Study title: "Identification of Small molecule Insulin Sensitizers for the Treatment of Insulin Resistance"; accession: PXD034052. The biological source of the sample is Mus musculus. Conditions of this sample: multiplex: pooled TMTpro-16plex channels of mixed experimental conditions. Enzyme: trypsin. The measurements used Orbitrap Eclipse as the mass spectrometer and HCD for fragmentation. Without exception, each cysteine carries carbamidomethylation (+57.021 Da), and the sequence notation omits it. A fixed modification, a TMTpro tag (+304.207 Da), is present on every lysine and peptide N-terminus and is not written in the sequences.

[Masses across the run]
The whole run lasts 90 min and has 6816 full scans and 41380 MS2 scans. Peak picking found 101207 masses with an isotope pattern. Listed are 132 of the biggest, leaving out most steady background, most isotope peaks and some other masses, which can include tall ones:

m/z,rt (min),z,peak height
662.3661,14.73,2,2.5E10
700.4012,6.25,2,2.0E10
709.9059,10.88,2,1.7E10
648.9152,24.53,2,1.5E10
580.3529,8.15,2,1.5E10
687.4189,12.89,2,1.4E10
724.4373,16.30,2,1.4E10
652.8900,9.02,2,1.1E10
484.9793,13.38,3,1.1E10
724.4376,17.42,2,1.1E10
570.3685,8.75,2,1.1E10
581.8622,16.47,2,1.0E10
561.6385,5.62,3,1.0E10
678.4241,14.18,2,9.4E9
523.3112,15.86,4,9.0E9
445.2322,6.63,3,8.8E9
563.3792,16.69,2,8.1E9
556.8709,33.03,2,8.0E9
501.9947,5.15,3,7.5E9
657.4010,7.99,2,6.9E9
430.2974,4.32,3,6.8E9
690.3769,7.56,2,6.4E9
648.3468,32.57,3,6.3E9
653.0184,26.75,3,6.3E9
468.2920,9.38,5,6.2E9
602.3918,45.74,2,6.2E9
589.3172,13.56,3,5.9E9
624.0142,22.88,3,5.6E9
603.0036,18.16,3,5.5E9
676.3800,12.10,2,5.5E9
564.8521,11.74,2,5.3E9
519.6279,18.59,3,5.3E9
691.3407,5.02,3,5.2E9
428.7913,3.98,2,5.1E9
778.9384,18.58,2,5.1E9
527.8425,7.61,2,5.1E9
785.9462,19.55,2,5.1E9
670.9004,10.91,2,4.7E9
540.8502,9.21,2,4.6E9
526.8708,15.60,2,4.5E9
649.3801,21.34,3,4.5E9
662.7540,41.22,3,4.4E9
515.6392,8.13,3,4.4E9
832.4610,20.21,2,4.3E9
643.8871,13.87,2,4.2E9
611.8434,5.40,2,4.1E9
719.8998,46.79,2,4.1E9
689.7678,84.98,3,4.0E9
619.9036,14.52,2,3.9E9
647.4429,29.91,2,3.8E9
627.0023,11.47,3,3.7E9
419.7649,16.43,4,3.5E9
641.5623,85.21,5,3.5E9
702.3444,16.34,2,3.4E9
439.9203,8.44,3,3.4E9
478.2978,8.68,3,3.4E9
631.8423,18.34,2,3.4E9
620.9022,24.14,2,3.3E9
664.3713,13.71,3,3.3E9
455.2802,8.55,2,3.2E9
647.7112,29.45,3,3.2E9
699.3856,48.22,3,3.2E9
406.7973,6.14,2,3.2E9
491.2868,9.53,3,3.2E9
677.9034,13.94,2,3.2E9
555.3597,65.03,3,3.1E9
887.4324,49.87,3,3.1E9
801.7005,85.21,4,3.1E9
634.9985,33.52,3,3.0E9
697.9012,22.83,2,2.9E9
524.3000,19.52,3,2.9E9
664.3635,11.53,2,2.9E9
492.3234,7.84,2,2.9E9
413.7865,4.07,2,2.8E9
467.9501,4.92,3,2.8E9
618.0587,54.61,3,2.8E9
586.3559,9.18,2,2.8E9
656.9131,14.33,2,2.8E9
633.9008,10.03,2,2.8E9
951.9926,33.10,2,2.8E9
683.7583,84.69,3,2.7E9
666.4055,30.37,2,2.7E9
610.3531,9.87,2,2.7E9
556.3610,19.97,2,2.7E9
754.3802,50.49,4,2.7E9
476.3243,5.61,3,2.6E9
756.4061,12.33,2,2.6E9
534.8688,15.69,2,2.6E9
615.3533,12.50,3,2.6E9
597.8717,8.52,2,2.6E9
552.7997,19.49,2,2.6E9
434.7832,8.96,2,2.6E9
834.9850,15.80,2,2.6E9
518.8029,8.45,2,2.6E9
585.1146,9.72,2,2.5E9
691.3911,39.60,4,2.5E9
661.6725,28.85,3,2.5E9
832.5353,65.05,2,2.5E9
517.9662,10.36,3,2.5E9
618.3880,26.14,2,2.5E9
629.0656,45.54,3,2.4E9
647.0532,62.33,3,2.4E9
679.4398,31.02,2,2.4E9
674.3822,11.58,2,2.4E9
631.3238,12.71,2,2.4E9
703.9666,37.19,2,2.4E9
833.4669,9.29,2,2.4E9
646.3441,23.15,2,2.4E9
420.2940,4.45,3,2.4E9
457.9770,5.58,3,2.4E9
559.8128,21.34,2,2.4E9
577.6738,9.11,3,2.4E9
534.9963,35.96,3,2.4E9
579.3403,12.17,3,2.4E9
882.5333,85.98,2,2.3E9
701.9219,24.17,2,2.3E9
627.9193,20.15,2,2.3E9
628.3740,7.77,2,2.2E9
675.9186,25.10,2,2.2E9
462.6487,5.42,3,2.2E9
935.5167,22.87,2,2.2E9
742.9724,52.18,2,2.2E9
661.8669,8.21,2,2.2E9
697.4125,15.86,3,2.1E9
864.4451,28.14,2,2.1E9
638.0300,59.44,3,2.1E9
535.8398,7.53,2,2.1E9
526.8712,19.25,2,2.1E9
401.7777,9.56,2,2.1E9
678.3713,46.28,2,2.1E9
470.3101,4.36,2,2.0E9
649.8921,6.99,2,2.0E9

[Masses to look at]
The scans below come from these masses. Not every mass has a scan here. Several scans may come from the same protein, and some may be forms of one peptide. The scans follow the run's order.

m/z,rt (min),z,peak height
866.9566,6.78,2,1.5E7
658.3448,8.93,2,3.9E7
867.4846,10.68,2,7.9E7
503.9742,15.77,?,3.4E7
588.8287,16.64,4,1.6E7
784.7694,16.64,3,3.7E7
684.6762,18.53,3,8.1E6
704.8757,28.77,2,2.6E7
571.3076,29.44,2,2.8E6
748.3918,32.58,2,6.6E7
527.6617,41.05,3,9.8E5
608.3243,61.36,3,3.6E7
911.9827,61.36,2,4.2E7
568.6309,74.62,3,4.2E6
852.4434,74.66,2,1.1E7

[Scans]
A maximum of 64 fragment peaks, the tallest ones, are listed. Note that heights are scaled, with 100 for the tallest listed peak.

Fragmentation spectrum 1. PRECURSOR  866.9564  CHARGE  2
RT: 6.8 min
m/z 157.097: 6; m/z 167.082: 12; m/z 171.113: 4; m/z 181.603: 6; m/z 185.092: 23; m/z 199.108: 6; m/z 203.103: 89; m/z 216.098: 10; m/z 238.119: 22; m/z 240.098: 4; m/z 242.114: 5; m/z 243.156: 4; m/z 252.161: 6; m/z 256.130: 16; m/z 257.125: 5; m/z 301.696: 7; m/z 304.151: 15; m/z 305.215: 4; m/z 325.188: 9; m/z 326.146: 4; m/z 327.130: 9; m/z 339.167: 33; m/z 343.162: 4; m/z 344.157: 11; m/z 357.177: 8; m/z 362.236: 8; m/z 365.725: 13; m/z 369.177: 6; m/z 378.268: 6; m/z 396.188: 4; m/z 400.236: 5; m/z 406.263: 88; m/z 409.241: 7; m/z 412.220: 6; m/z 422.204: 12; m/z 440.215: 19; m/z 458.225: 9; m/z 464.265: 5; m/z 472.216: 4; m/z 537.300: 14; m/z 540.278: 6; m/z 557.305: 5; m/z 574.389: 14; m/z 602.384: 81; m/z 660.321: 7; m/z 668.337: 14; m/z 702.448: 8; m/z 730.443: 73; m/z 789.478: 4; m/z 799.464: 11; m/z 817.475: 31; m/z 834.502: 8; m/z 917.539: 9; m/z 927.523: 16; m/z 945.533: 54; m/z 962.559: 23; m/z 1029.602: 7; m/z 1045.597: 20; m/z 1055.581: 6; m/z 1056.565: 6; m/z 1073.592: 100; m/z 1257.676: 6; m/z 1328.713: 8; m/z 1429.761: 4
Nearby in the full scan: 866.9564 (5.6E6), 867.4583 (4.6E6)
Peptide call: TPVQSQQPSATTPS
ID confidence: 0.99
Source protein: 26S proteasome non-ATPase regulatory subunit 2 (Psmd2, Q8VDM4)
Marked peaks:
b7 1073.592
y2 203.103
b1 406.263
b3 602.384
b4 730.443
b6 945.533
b5 817.475
y2-H2O 185.092
int PSA-H2O 238.119
a7 1045.597
b6-H2O 927.523
int PSA 256.130
y3 304.151
a3 574.389
int PVQSQQ 668.337
int QSQ 344.157
b5-H2O 799.464
int QS 216.098
a6 917.539
int PVQ 325.188
y5-H2O 458.225
a4 702.448
int PSAT 357.177
b10 1328.713
y7 660.321
int TP 199.108
a1 378.268
b9 1257.676
int PVQS 412.220
b7-H2O 1055.581
b7-NH3 1056.565
int PVQSQ 540.278
int QQ 257.125
int QSQQ 472.216
int TP-CO 171.113
b11 1429.761
tag ion 305.215
int QSQ-H2O 326.146
a5 789.478

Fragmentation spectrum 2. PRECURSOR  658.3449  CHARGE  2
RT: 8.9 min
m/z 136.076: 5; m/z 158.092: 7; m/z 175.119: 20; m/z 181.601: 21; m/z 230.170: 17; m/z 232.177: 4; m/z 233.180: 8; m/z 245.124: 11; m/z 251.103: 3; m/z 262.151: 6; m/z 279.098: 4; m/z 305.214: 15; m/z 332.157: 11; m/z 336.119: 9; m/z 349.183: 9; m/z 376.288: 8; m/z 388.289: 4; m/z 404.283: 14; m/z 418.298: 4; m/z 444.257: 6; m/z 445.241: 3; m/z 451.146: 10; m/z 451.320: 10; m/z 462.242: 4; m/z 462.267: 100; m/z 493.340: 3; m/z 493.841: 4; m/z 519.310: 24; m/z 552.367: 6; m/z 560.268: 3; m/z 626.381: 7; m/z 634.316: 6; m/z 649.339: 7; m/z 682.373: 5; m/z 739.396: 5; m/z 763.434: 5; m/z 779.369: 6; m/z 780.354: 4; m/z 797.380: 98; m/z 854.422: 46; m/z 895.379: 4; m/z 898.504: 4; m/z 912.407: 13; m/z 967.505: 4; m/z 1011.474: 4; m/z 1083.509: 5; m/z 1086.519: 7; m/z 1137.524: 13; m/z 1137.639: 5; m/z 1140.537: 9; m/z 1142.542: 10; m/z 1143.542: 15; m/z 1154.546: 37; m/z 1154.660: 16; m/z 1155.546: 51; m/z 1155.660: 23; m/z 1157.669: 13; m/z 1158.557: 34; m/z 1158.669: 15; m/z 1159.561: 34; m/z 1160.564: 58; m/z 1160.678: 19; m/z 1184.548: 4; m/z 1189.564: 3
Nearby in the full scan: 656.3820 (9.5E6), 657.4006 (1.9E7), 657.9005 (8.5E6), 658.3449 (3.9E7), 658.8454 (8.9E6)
Peptide call: VDYGDISSR
ID confidence: 0.99
Source protein: Polypeptide N-acetylgalactosaminyltransferase 1 (Galnt1, O08912)
Marked peaks:
y4 462.267
y7 797.380
b5 854.422
b2 519.310
y1 175.119
tag ion 305.214
b1 404.283
y8 912.407
y3-NH3 332.157
y2-NH3 245.124
int DYGD 451.146
int DYG 336.119
y3 349.183
a1 376.288
y1-NH3 158.092
p-H2O^2 649.339
y6 634.316
y2 262.151
y4-H2O 444.257
y7-H2O 779.369
b4 739.396
Imm-Y 136.076
b3 682.373
b6 967.505
int DY 279.098
y8-NH3 895.379
y7-NH3 780.354
y5-NH3 560.268
y4-NH3 445.241
int DY-CO 251.103

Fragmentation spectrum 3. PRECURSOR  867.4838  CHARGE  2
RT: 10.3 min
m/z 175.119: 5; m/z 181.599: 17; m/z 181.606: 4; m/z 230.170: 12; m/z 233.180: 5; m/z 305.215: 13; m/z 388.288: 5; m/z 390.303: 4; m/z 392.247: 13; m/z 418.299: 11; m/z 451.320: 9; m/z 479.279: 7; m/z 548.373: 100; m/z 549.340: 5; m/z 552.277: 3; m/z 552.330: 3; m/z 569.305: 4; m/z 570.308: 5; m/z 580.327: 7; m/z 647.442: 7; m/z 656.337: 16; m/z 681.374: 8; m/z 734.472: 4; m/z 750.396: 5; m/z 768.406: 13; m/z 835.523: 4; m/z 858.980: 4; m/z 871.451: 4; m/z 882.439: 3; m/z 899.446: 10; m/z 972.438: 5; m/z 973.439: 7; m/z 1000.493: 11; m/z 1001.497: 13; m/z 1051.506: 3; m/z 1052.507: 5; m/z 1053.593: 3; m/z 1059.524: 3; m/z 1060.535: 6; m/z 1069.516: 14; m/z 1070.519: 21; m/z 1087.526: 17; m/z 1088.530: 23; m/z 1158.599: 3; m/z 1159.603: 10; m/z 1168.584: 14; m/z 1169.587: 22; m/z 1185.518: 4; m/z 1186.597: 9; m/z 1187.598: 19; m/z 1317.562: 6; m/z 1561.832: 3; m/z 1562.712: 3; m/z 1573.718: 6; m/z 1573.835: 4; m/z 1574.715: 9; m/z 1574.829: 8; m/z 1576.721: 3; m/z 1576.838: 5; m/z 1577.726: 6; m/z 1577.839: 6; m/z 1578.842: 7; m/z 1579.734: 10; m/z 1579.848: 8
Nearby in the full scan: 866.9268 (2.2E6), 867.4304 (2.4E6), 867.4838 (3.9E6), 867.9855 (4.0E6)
Peptide call: SSTTSMTSVPK
ID confidence: 0.99
Source protein: 26S proteasome non-ATPase regulatory subunit 2 (Psmd2, Q8VDM4)
Marked peaks:
y2 548.373
b8 1087.526
b9-H2O 1168.584
b8-H2O 1069.516
b5 768.406
b7 M+1 1001.497
tag ion 305.215
b1 392.247
b7 1000.493
b6 899.446
y1 451.320
b9 1186.597
b4 681.374
b2 479.279
b3 580.327
y3 647.442
b5-H2O 750.396
y5 835.523
y4 734.472
y8-NH3^2 569.305
a6 871.451
a9 1158.599
a3 552.330
a8 1059.524
y7 1053.593

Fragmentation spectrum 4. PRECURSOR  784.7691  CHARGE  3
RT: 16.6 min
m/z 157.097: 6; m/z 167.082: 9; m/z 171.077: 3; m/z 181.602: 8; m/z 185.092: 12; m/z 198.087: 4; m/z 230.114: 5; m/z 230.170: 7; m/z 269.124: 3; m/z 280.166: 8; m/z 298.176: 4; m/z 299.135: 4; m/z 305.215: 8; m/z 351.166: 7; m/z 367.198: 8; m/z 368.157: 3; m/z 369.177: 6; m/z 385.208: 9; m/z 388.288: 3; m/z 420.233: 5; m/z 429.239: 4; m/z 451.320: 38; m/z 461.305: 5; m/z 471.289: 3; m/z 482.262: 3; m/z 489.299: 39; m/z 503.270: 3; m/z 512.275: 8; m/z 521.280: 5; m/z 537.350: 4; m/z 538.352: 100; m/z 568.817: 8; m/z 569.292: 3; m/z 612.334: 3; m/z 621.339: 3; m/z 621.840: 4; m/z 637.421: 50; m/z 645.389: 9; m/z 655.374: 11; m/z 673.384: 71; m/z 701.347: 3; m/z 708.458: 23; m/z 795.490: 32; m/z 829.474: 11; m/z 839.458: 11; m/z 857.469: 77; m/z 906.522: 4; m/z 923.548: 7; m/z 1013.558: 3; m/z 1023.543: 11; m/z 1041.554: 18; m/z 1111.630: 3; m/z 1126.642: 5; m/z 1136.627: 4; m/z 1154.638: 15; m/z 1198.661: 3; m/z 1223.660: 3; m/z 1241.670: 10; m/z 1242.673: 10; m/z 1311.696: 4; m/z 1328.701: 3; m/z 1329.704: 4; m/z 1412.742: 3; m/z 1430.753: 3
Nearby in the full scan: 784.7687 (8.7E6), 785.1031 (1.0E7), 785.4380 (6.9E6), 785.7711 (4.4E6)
Peptide call: PSPSPSPSLSSTQSAVSK
ID confidence: 0.99
Source protein: NADH dehydrogenase [ubiquinone] iron-sulfur protein 7, mitochondrial (Ndufs7, Q9DC70)
Marked peaks:
y2 538.352
b6 857.469
b4 673.384
y3 637.421
b2 489.299
y1 451.320
y5 795.490
y4 708.458
b8 1041.554
b9 1154.638
int SP 185.092
b4-H2O 655.374
b6-H2O 839.458
b8-H2O 1023.543
a6 829.474
b10 M+1 1242.673
b10 1241.670
int SPSL 385.208
int SP-H2O 167.082
a4 645.389
tag ion 305.215
int PSL-H2O 280.166
y6 923.548
int SPSP 369.177
int SP-CO 157.097
a9 1126.642
int TQ 230.114
a2 461.305
b9-H2O 1136.627
b11 M+1 1329.704
y6-NH3 906.522
int PSL 298.176
b11 1328.701
int PSPSL 482.262
b2-H2O 471.289
a8 1013.558
b10-H2O 1223.660
y9 1198.661
y8 1111.630
int PSPSLS 569.292

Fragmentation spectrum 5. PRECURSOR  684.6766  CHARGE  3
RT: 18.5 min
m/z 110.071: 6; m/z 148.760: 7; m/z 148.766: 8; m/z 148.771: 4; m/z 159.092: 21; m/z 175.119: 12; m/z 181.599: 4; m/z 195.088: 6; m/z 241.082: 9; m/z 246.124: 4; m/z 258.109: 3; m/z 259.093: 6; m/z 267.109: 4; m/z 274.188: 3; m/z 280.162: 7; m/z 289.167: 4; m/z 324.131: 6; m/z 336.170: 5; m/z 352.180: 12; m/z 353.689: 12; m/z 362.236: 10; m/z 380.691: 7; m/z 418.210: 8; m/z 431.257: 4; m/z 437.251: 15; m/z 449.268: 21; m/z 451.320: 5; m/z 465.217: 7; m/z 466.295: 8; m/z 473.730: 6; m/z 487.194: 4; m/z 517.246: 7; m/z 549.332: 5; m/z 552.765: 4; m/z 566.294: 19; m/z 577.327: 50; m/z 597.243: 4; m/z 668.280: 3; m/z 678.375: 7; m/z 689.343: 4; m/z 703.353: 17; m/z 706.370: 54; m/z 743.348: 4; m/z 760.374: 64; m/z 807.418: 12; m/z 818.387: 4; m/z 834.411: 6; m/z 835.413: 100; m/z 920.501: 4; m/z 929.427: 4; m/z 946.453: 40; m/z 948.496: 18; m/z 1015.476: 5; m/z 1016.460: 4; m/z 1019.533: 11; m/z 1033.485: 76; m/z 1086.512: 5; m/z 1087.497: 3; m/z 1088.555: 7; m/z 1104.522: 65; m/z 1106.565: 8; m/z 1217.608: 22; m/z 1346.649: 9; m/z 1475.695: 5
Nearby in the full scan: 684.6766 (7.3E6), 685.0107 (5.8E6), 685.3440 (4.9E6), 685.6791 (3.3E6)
Peptide call: GSQEELASWGHEYVR
ID confidence: 0.99
Source protein: 26S proteasome non-ATPase regulatory subunit 2 (Psmd2, Q8VDM4)
Marked peaks:
b5 835.413
y8 1033.485
y9 1104.522
y6 760.374
b4 706.370
b3 577.327
y7 946.453
y10 1217.608
Imm-W 159.092
b2 449.268
y4 566.294
b6 948.496
y5 703.353
y3 437.251
y1 175.119
y5^2 352.180
a5 807.418
b7 1019.533
b1 362.236
y11 1346.649
int EE-H2O 241.082
b8 1106.565
y7-NH3^2 465.217
y6^2 380.691
y8^2 517.246
b8-H2O 1088.555
a4 678.375
int EE 259.093
int GH 195.088
int GHE 324.131
y7^2 473.730
Imm-H 110.071
y12 1475.695
y9-H2O 1086.512
y8-H2O 1015.476
a3 549.332
y8-NH3 1016.460
b2-H2O 431.257
b4-NH3 689.343
int GHEY 487.194
a6 920.501
b5-NH3 818.387
int HE 267.109
y7-NH3 929.427
y6-NH3 743.348
y9^2 552.765
y9-NH3 1087.497
int QE 258.109
y2 274.188

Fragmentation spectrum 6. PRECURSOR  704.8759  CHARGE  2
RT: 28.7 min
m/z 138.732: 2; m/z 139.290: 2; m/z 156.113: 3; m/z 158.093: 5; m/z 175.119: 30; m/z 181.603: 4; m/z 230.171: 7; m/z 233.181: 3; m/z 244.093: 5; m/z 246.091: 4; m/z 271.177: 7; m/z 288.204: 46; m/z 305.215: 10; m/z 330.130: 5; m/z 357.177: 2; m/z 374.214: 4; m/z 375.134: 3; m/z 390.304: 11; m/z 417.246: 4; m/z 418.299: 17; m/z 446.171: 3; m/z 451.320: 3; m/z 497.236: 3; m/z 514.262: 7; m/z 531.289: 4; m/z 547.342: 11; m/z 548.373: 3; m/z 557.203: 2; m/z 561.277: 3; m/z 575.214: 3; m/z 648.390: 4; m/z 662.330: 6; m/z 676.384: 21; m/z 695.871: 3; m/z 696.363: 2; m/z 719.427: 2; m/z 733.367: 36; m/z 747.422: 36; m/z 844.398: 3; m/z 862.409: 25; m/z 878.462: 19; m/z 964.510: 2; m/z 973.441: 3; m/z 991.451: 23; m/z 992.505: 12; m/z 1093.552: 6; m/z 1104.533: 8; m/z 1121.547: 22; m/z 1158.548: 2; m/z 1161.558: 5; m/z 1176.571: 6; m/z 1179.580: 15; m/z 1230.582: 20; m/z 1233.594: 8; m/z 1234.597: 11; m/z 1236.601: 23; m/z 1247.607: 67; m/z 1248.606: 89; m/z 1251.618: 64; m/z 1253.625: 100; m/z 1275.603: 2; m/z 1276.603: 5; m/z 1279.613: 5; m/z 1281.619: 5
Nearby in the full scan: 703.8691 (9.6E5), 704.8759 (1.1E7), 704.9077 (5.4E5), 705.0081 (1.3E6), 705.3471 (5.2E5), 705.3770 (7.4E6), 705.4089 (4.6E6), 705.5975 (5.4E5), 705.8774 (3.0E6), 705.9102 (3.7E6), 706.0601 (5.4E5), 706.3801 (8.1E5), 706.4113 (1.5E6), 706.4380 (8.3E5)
Peptide call: IEEAMNEIR
ID confidence: 0.99
Source protein: Sperm-associated antigen 7 (Spag7, Q7TNE3)
Marked peaks:
y2 288.204
y6 733.367
b4 747.422
y1 175.119
y7 862.409
y8 991.451
b7 1121.547
b3 676.384
b5 878.462
b1 418.299
b6 992.505
a1 390.304
b2 547.342
tag ion 305.215
y2-NH3 271.177
y4-NH3 514.262
a7 1093.552
y5 662.330
int NE 244.093
int EEA 330.130
y1-NH3 158.093
y3 417.246
y4 531.289
a3 648.390
int MN 246.091
int MNE 375.134
p-H2O^2 695.871
int EAMN 446.171
y7-H2O 844.398
y8-H2O 973.441
a6 964.510
a4 719.427
int NEI 357.177
p-NH3^2 696.363

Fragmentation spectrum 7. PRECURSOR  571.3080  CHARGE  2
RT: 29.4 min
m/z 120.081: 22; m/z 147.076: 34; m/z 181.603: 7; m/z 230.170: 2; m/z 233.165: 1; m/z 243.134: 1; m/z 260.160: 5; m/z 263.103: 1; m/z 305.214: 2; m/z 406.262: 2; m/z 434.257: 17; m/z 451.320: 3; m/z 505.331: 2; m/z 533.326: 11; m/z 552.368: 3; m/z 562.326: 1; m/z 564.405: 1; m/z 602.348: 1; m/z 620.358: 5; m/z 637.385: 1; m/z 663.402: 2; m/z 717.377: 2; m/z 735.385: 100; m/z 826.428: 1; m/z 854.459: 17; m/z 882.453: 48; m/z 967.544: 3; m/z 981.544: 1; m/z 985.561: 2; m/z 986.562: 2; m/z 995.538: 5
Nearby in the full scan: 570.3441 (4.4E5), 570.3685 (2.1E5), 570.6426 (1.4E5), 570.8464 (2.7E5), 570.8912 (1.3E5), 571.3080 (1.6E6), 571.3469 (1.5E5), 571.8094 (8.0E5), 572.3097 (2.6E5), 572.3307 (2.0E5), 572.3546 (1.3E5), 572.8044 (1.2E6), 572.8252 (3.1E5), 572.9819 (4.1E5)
Peptide call: EVSDFIQ
ID confidence: 0.99
Source protein: Sperm-associated antigen 7 (Spag7, Q7TNE3)
Marked peaks:
b4 735.385
b5 882.453
y1 147.076
Imm-F 120.081
a5 854.459
b1 434.257
b2 533.326
b6 995.538
b3 620.358
y2 260.160
a6 967.544
b4-H2O 717.377
tag ion 305.214
a1 406.262
a2 505.331
y2-NH3 243.134
b3-H2O 602.348
int DF 263.103

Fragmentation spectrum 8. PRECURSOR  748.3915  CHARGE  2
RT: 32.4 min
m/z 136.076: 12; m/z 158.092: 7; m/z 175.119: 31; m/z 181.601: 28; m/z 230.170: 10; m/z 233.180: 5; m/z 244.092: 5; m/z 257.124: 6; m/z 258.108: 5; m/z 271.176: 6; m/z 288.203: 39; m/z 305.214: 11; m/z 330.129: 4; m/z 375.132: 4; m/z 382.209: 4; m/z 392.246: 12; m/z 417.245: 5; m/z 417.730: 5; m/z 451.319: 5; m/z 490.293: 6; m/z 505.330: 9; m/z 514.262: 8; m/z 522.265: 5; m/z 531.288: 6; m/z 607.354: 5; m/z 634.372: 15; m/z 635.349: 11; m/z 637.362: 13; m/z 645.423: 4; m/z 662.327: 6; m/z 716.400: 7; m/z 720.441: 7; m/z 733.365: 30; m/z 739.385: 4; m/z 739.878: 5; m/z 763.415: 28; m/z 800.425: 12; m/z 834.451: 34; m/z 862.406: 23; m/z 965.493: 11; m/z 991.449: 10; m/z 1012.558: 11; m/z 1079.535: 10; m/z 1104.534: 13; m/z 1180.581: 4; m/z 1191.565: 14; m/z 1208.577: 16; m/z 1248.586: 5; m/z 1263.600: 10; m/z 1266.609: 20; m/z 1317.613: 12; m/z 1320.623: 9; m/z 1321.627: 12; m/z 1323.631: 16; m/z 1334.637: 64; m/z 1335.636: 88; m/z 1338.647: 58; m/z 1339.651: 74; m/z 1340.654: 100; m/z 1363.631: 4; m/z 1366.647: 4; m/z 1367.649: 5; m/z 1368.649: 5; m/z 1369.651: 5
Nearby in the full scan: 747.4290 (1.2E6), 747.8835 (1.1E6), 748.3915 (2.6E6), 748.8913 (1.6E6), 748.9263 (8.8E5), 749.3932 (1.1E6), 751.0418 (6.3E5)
Against scan 6, the neutral mass is about 87.03 Da heavier. Shared peaks include that scan's y1, y2, y3, y4, y5, y6, y7 and y8. Shifted by that mass: scan 6's b1 to 505.330 (b2 here), b2 to 634.372 (b3 here), b3 to 763.415 (b4 here), b4 to 834.451 (b5 here), b5 to 965.493 (b6 here).
Peptide call: SIEEAMNEIR
ID confidence: 0.99
Source protein: Sperm-associated antigen 7 (Spag7, Q7TNE3)
Marked peaks:
y2 288.203
b5 834.451
y1 175.119
y6 733.365
b4 763.415
y7 862.406
b8 1208.577
b3 634.372
y9 1104.534
b1 392.246
tag ion 305.214
b6 965.493
y8 991.449
b7 1079.535
b2 505.330
y4-NH3 514.262
y1-NH3 158.092
y4 531.288
y2-NH3 271.176
y5 662.327
y3 417.245
p-NH3^2 739.878
p-H2O^2 739.385
a8 1180.581
int MNE 375.132
int EEA 330.129

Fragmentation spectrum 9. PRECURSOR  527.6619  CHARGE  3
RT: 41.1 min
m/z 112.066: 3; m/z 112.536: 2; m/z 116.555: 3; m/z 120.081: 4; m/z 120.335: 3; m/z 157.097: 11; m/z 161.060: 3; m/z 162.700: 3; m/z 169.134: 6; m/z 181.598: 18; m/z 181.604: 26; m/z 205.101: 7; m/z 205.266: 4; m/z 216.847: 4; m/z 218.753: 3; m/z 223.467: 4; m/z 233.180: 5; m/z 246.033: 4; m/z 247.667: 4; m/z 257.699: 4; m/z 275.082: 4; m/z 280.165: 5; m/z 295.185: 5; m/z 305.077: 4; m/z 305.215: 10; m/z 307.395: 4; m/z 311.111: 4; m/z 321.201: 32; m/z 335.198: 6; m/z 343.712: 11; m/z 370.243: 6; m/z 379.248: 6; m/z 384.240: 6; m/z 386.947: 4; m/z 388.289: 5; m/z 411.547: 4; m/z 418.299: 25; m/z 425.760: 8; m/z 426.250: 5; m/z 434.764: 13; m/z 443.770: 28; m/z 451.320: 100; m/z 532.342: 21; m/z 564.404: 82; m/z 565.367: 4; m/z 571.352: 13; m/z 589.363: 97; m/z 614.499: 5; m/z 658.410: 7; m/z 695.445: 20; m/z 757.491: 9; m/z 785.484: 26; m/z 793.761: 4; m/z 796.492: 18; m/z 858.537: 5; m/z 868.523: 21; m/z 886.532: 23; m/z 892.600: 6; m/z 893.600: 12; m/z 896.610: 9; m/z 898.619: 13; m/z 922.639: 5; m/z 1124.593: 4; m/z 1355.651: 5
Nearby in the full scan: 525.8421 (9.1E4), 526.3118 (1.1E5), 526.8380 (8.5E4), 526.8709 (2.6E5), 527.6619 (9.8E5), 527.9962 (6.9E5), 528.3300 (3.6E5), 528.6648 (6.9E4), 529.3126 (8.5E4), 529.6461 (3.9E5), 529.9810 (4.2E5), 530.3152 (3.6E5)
Peptide call: LNGPVTMLK
ID confidence: 0.99
Source protein: Polypeptide N-acetylgalactosaminyltransferase 1 (Galnt1, O08912)
Marked peaks:
y1 451.320
b3 589.363
y2 564.404
b5 785.484
b1 418.299
b6 886.532
b6-H2O 868.523
b2 532.342
y3 695.445
y4 796.492
b3-H2O 571.352
tag ion 305.215
a5 757.491
a6 858.537

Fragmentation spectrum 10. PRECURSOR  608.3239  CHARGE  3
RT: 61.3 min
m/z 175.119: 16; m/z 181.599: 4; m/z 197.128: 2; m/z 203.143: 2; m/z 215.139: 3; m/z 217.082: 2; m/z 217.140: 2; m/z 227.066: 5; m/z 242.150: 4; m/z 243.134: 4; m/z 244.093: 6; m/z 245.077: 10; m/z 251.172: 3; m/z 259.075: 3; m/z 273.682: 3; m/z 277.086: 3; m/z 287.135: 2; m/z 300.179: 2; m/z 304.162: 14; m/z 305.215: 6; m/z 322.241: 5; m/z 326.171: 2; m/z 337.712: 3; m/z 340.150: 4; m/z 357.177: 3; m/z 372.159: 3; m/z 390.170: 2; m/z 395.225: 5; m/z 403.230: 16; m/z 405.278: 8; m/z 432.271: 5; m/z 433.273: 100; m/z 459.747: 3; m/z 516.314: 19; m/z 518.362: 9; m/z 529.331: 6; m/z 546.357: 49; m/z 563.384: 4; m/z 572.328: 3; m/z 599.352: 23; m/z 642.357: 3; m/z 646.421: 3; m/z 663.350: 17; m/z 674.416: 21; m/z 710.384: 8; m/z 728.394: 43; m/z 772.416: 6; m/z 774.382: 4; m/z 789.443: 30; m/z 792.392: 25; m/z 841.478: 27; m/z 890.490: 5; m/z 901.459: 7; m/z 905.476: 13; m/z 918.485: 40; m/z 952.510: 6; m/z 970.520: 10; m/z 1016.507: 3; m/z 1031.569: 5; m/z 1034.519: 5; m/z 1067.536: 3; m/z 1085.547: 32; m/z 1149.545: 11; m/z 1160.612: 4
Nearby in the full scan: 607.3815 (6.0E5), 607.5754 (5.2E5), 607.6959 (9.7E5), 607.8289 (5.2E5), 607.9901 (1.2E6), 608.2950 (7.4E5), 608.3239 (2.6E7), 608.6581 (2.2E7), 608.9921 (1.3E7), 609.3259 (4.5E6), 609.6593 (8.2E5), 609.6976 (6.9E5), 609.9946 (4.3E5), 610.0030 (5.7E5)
Peptide call: QLQDELEM(ox)LVER
ID confidence: 0.99
Source protein: 26S proteasome non-ATPase regulatory subunit 2 (Psmd2, Q8VDM4)
Marked peaks:
b1 433.273
b2 546.357
y6-CH4SO 728.394
b5 918.485
y9-CH4SO 1085.547
b4 789.443
y7-CH4SO 841.478
y6 792.392
y5-CH4SO 599.352
b3 674.416
y4 516.314
y5 663.350
y3 403.230
y1 175.119
y2 304.162
y7 905.476
y9 1149.545
y8-CH4SO 970.520
int DE 245.077
a2 518.362
a1 405.278
b5-NH3 901.459
b2-NH3 529.331
tag ion 305.215
int QD 244.093
b4-NH3 772.416
b6 1031.569
a5 890.490
y8 1034.519
int DE-H2O 227.066
y6-H2O 774.382
int LQ 242.150
b7 1160.612
int EL 243.134
int EM(ox) 277.086
a3 646.421
int LQD 357.177
int EM(ox)-H2O 259.075
y8-H2O 1016.507
int EL-CO 215.139
int LEM(ox)-H2O 372.159
y2-NH3 287.135
int DE-CO 217.082
int LEM(ox) 390.170

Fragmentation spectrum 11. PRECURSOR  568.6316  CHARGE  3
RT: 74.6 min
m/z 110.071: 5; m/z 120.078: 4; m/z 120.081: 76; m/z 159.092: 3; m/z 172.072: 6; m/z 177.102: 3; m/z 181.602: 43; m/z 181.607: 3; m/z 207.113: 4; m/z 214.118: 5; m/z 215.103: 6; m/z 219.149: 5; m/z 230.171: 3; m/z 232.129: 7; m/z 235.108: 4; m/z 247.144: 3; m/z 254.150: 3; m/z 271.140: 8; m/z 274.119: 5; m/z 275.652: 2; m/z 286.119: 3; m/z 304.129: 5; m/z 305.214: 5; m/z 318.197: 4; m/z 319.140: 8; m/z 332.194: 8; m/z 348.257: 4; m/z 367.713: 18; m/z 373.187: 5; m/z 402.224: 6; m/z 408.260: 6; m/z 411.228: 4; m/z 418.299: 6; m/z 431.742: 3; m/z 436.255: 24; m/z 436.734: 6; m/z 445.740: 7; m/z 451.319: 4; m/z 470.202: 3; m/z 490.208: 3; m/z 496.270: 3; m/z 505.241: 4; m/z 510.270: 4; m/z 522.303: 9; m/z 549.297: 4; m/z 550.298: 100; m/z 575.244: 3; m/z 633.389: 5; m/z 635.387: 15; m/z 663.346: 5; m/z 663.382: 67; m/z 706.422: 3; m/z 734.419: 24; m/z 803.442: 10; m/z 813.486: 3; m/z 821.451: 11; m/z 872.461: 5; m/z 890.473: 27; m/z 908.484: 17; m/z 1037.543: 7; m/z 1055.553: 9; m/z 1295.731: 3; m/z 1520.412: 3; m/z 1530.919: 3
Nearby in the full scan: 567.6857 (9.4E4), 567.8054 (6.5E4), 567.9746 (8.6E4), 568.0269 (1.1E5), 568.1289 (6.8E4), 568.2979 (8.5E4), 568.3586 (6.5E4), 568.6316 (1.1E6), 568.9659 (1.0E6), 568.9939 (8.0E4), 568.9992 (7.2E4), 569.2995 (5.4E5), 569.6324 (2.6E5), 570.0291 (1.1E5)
Peptide call: MNLASSFVNGFVN
ID confidence: 0.99
Source protein: 26S proteasome non-ATPase regulatory subunit 2 (Psmd2, Q8VDM4)
Marked peaks:
b2 550.298
Imm-F 120.081
b3 663.382
b6-H2O 890.473
b1 436.255
b4 734.419
b6 908.484
a3 635.387
b5 821.451
b5-H2O 803.442
a2 522.303
b7 1055.553
int VNG 271.140
int NGF 319.140
y2 232.129
b7-H2O 1037.543
int NG 172.072
y2-NH3 215.103
a1 408.260
y2-H2O 214.118
int FV-CO 219.149
tag ion 305.214
int SF-CO 207.113
int SF 235.108
int FV 247.144
a4 706.422

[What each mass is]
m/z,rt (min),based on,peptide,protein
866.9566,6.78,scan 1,TPVQSQQPSATTPS,Psmd2
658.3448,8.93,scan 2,VDYGDISSR,Galnt1
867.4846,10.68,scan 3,SSTTSMTSVPK,Psmd2
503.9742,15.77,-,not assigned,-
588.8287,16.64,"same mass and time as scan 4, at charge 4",PSPSPSPSLSSTQSAVSK,Ndufs7
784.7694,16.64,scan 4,PSPSPSPSLSSTQSAVSK,Ndufs7
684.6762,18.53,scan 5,GSQEELASWGHEYVR,Psmd2
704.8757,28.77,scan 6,IEEAMNEIR,Spag7
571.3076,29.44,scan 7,EVSDFIQ,Spag7
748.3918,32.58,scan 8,SIEEAMNEIR,Spag7
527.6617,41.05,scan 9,LNGPVTMLK,Galnt1
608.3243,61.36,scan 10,QLQDELEM(ox)LVER,Psmd2
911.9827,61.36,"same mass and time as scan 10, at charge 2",QLQDELEM(ox)LVER,Psmd2
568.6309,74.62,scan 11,MNLASSFVNGFVN,Psmd2
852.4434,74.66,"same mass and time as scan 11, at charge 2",MNLASSFVNGFVN,Psmd2

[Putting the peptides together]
- Scans 1, 3, 5, 10 and 11: 5 peptides of 26S proteasome non-ATPase regulatory subunit 2 (Psmd2, Q8VDM4). These scans cover residues 9-22, 51-62, 84-94, 146-160 and 370-382 of its 908 residues.
- Scans 2 and 9: 2 peptides of Polypeptide N-acetylgalactosaminyltransferase 1 (Galnt1, O08912). These scans cover residues 391-399 and 488-496 of its 559 residues.
- Scans 6, 7 and 8: 3 peptides of Sperm-associated antigen 7 (Spag7, Q7TNE3). These scans cover residues 55-61 and 202-211 of its 227 residues.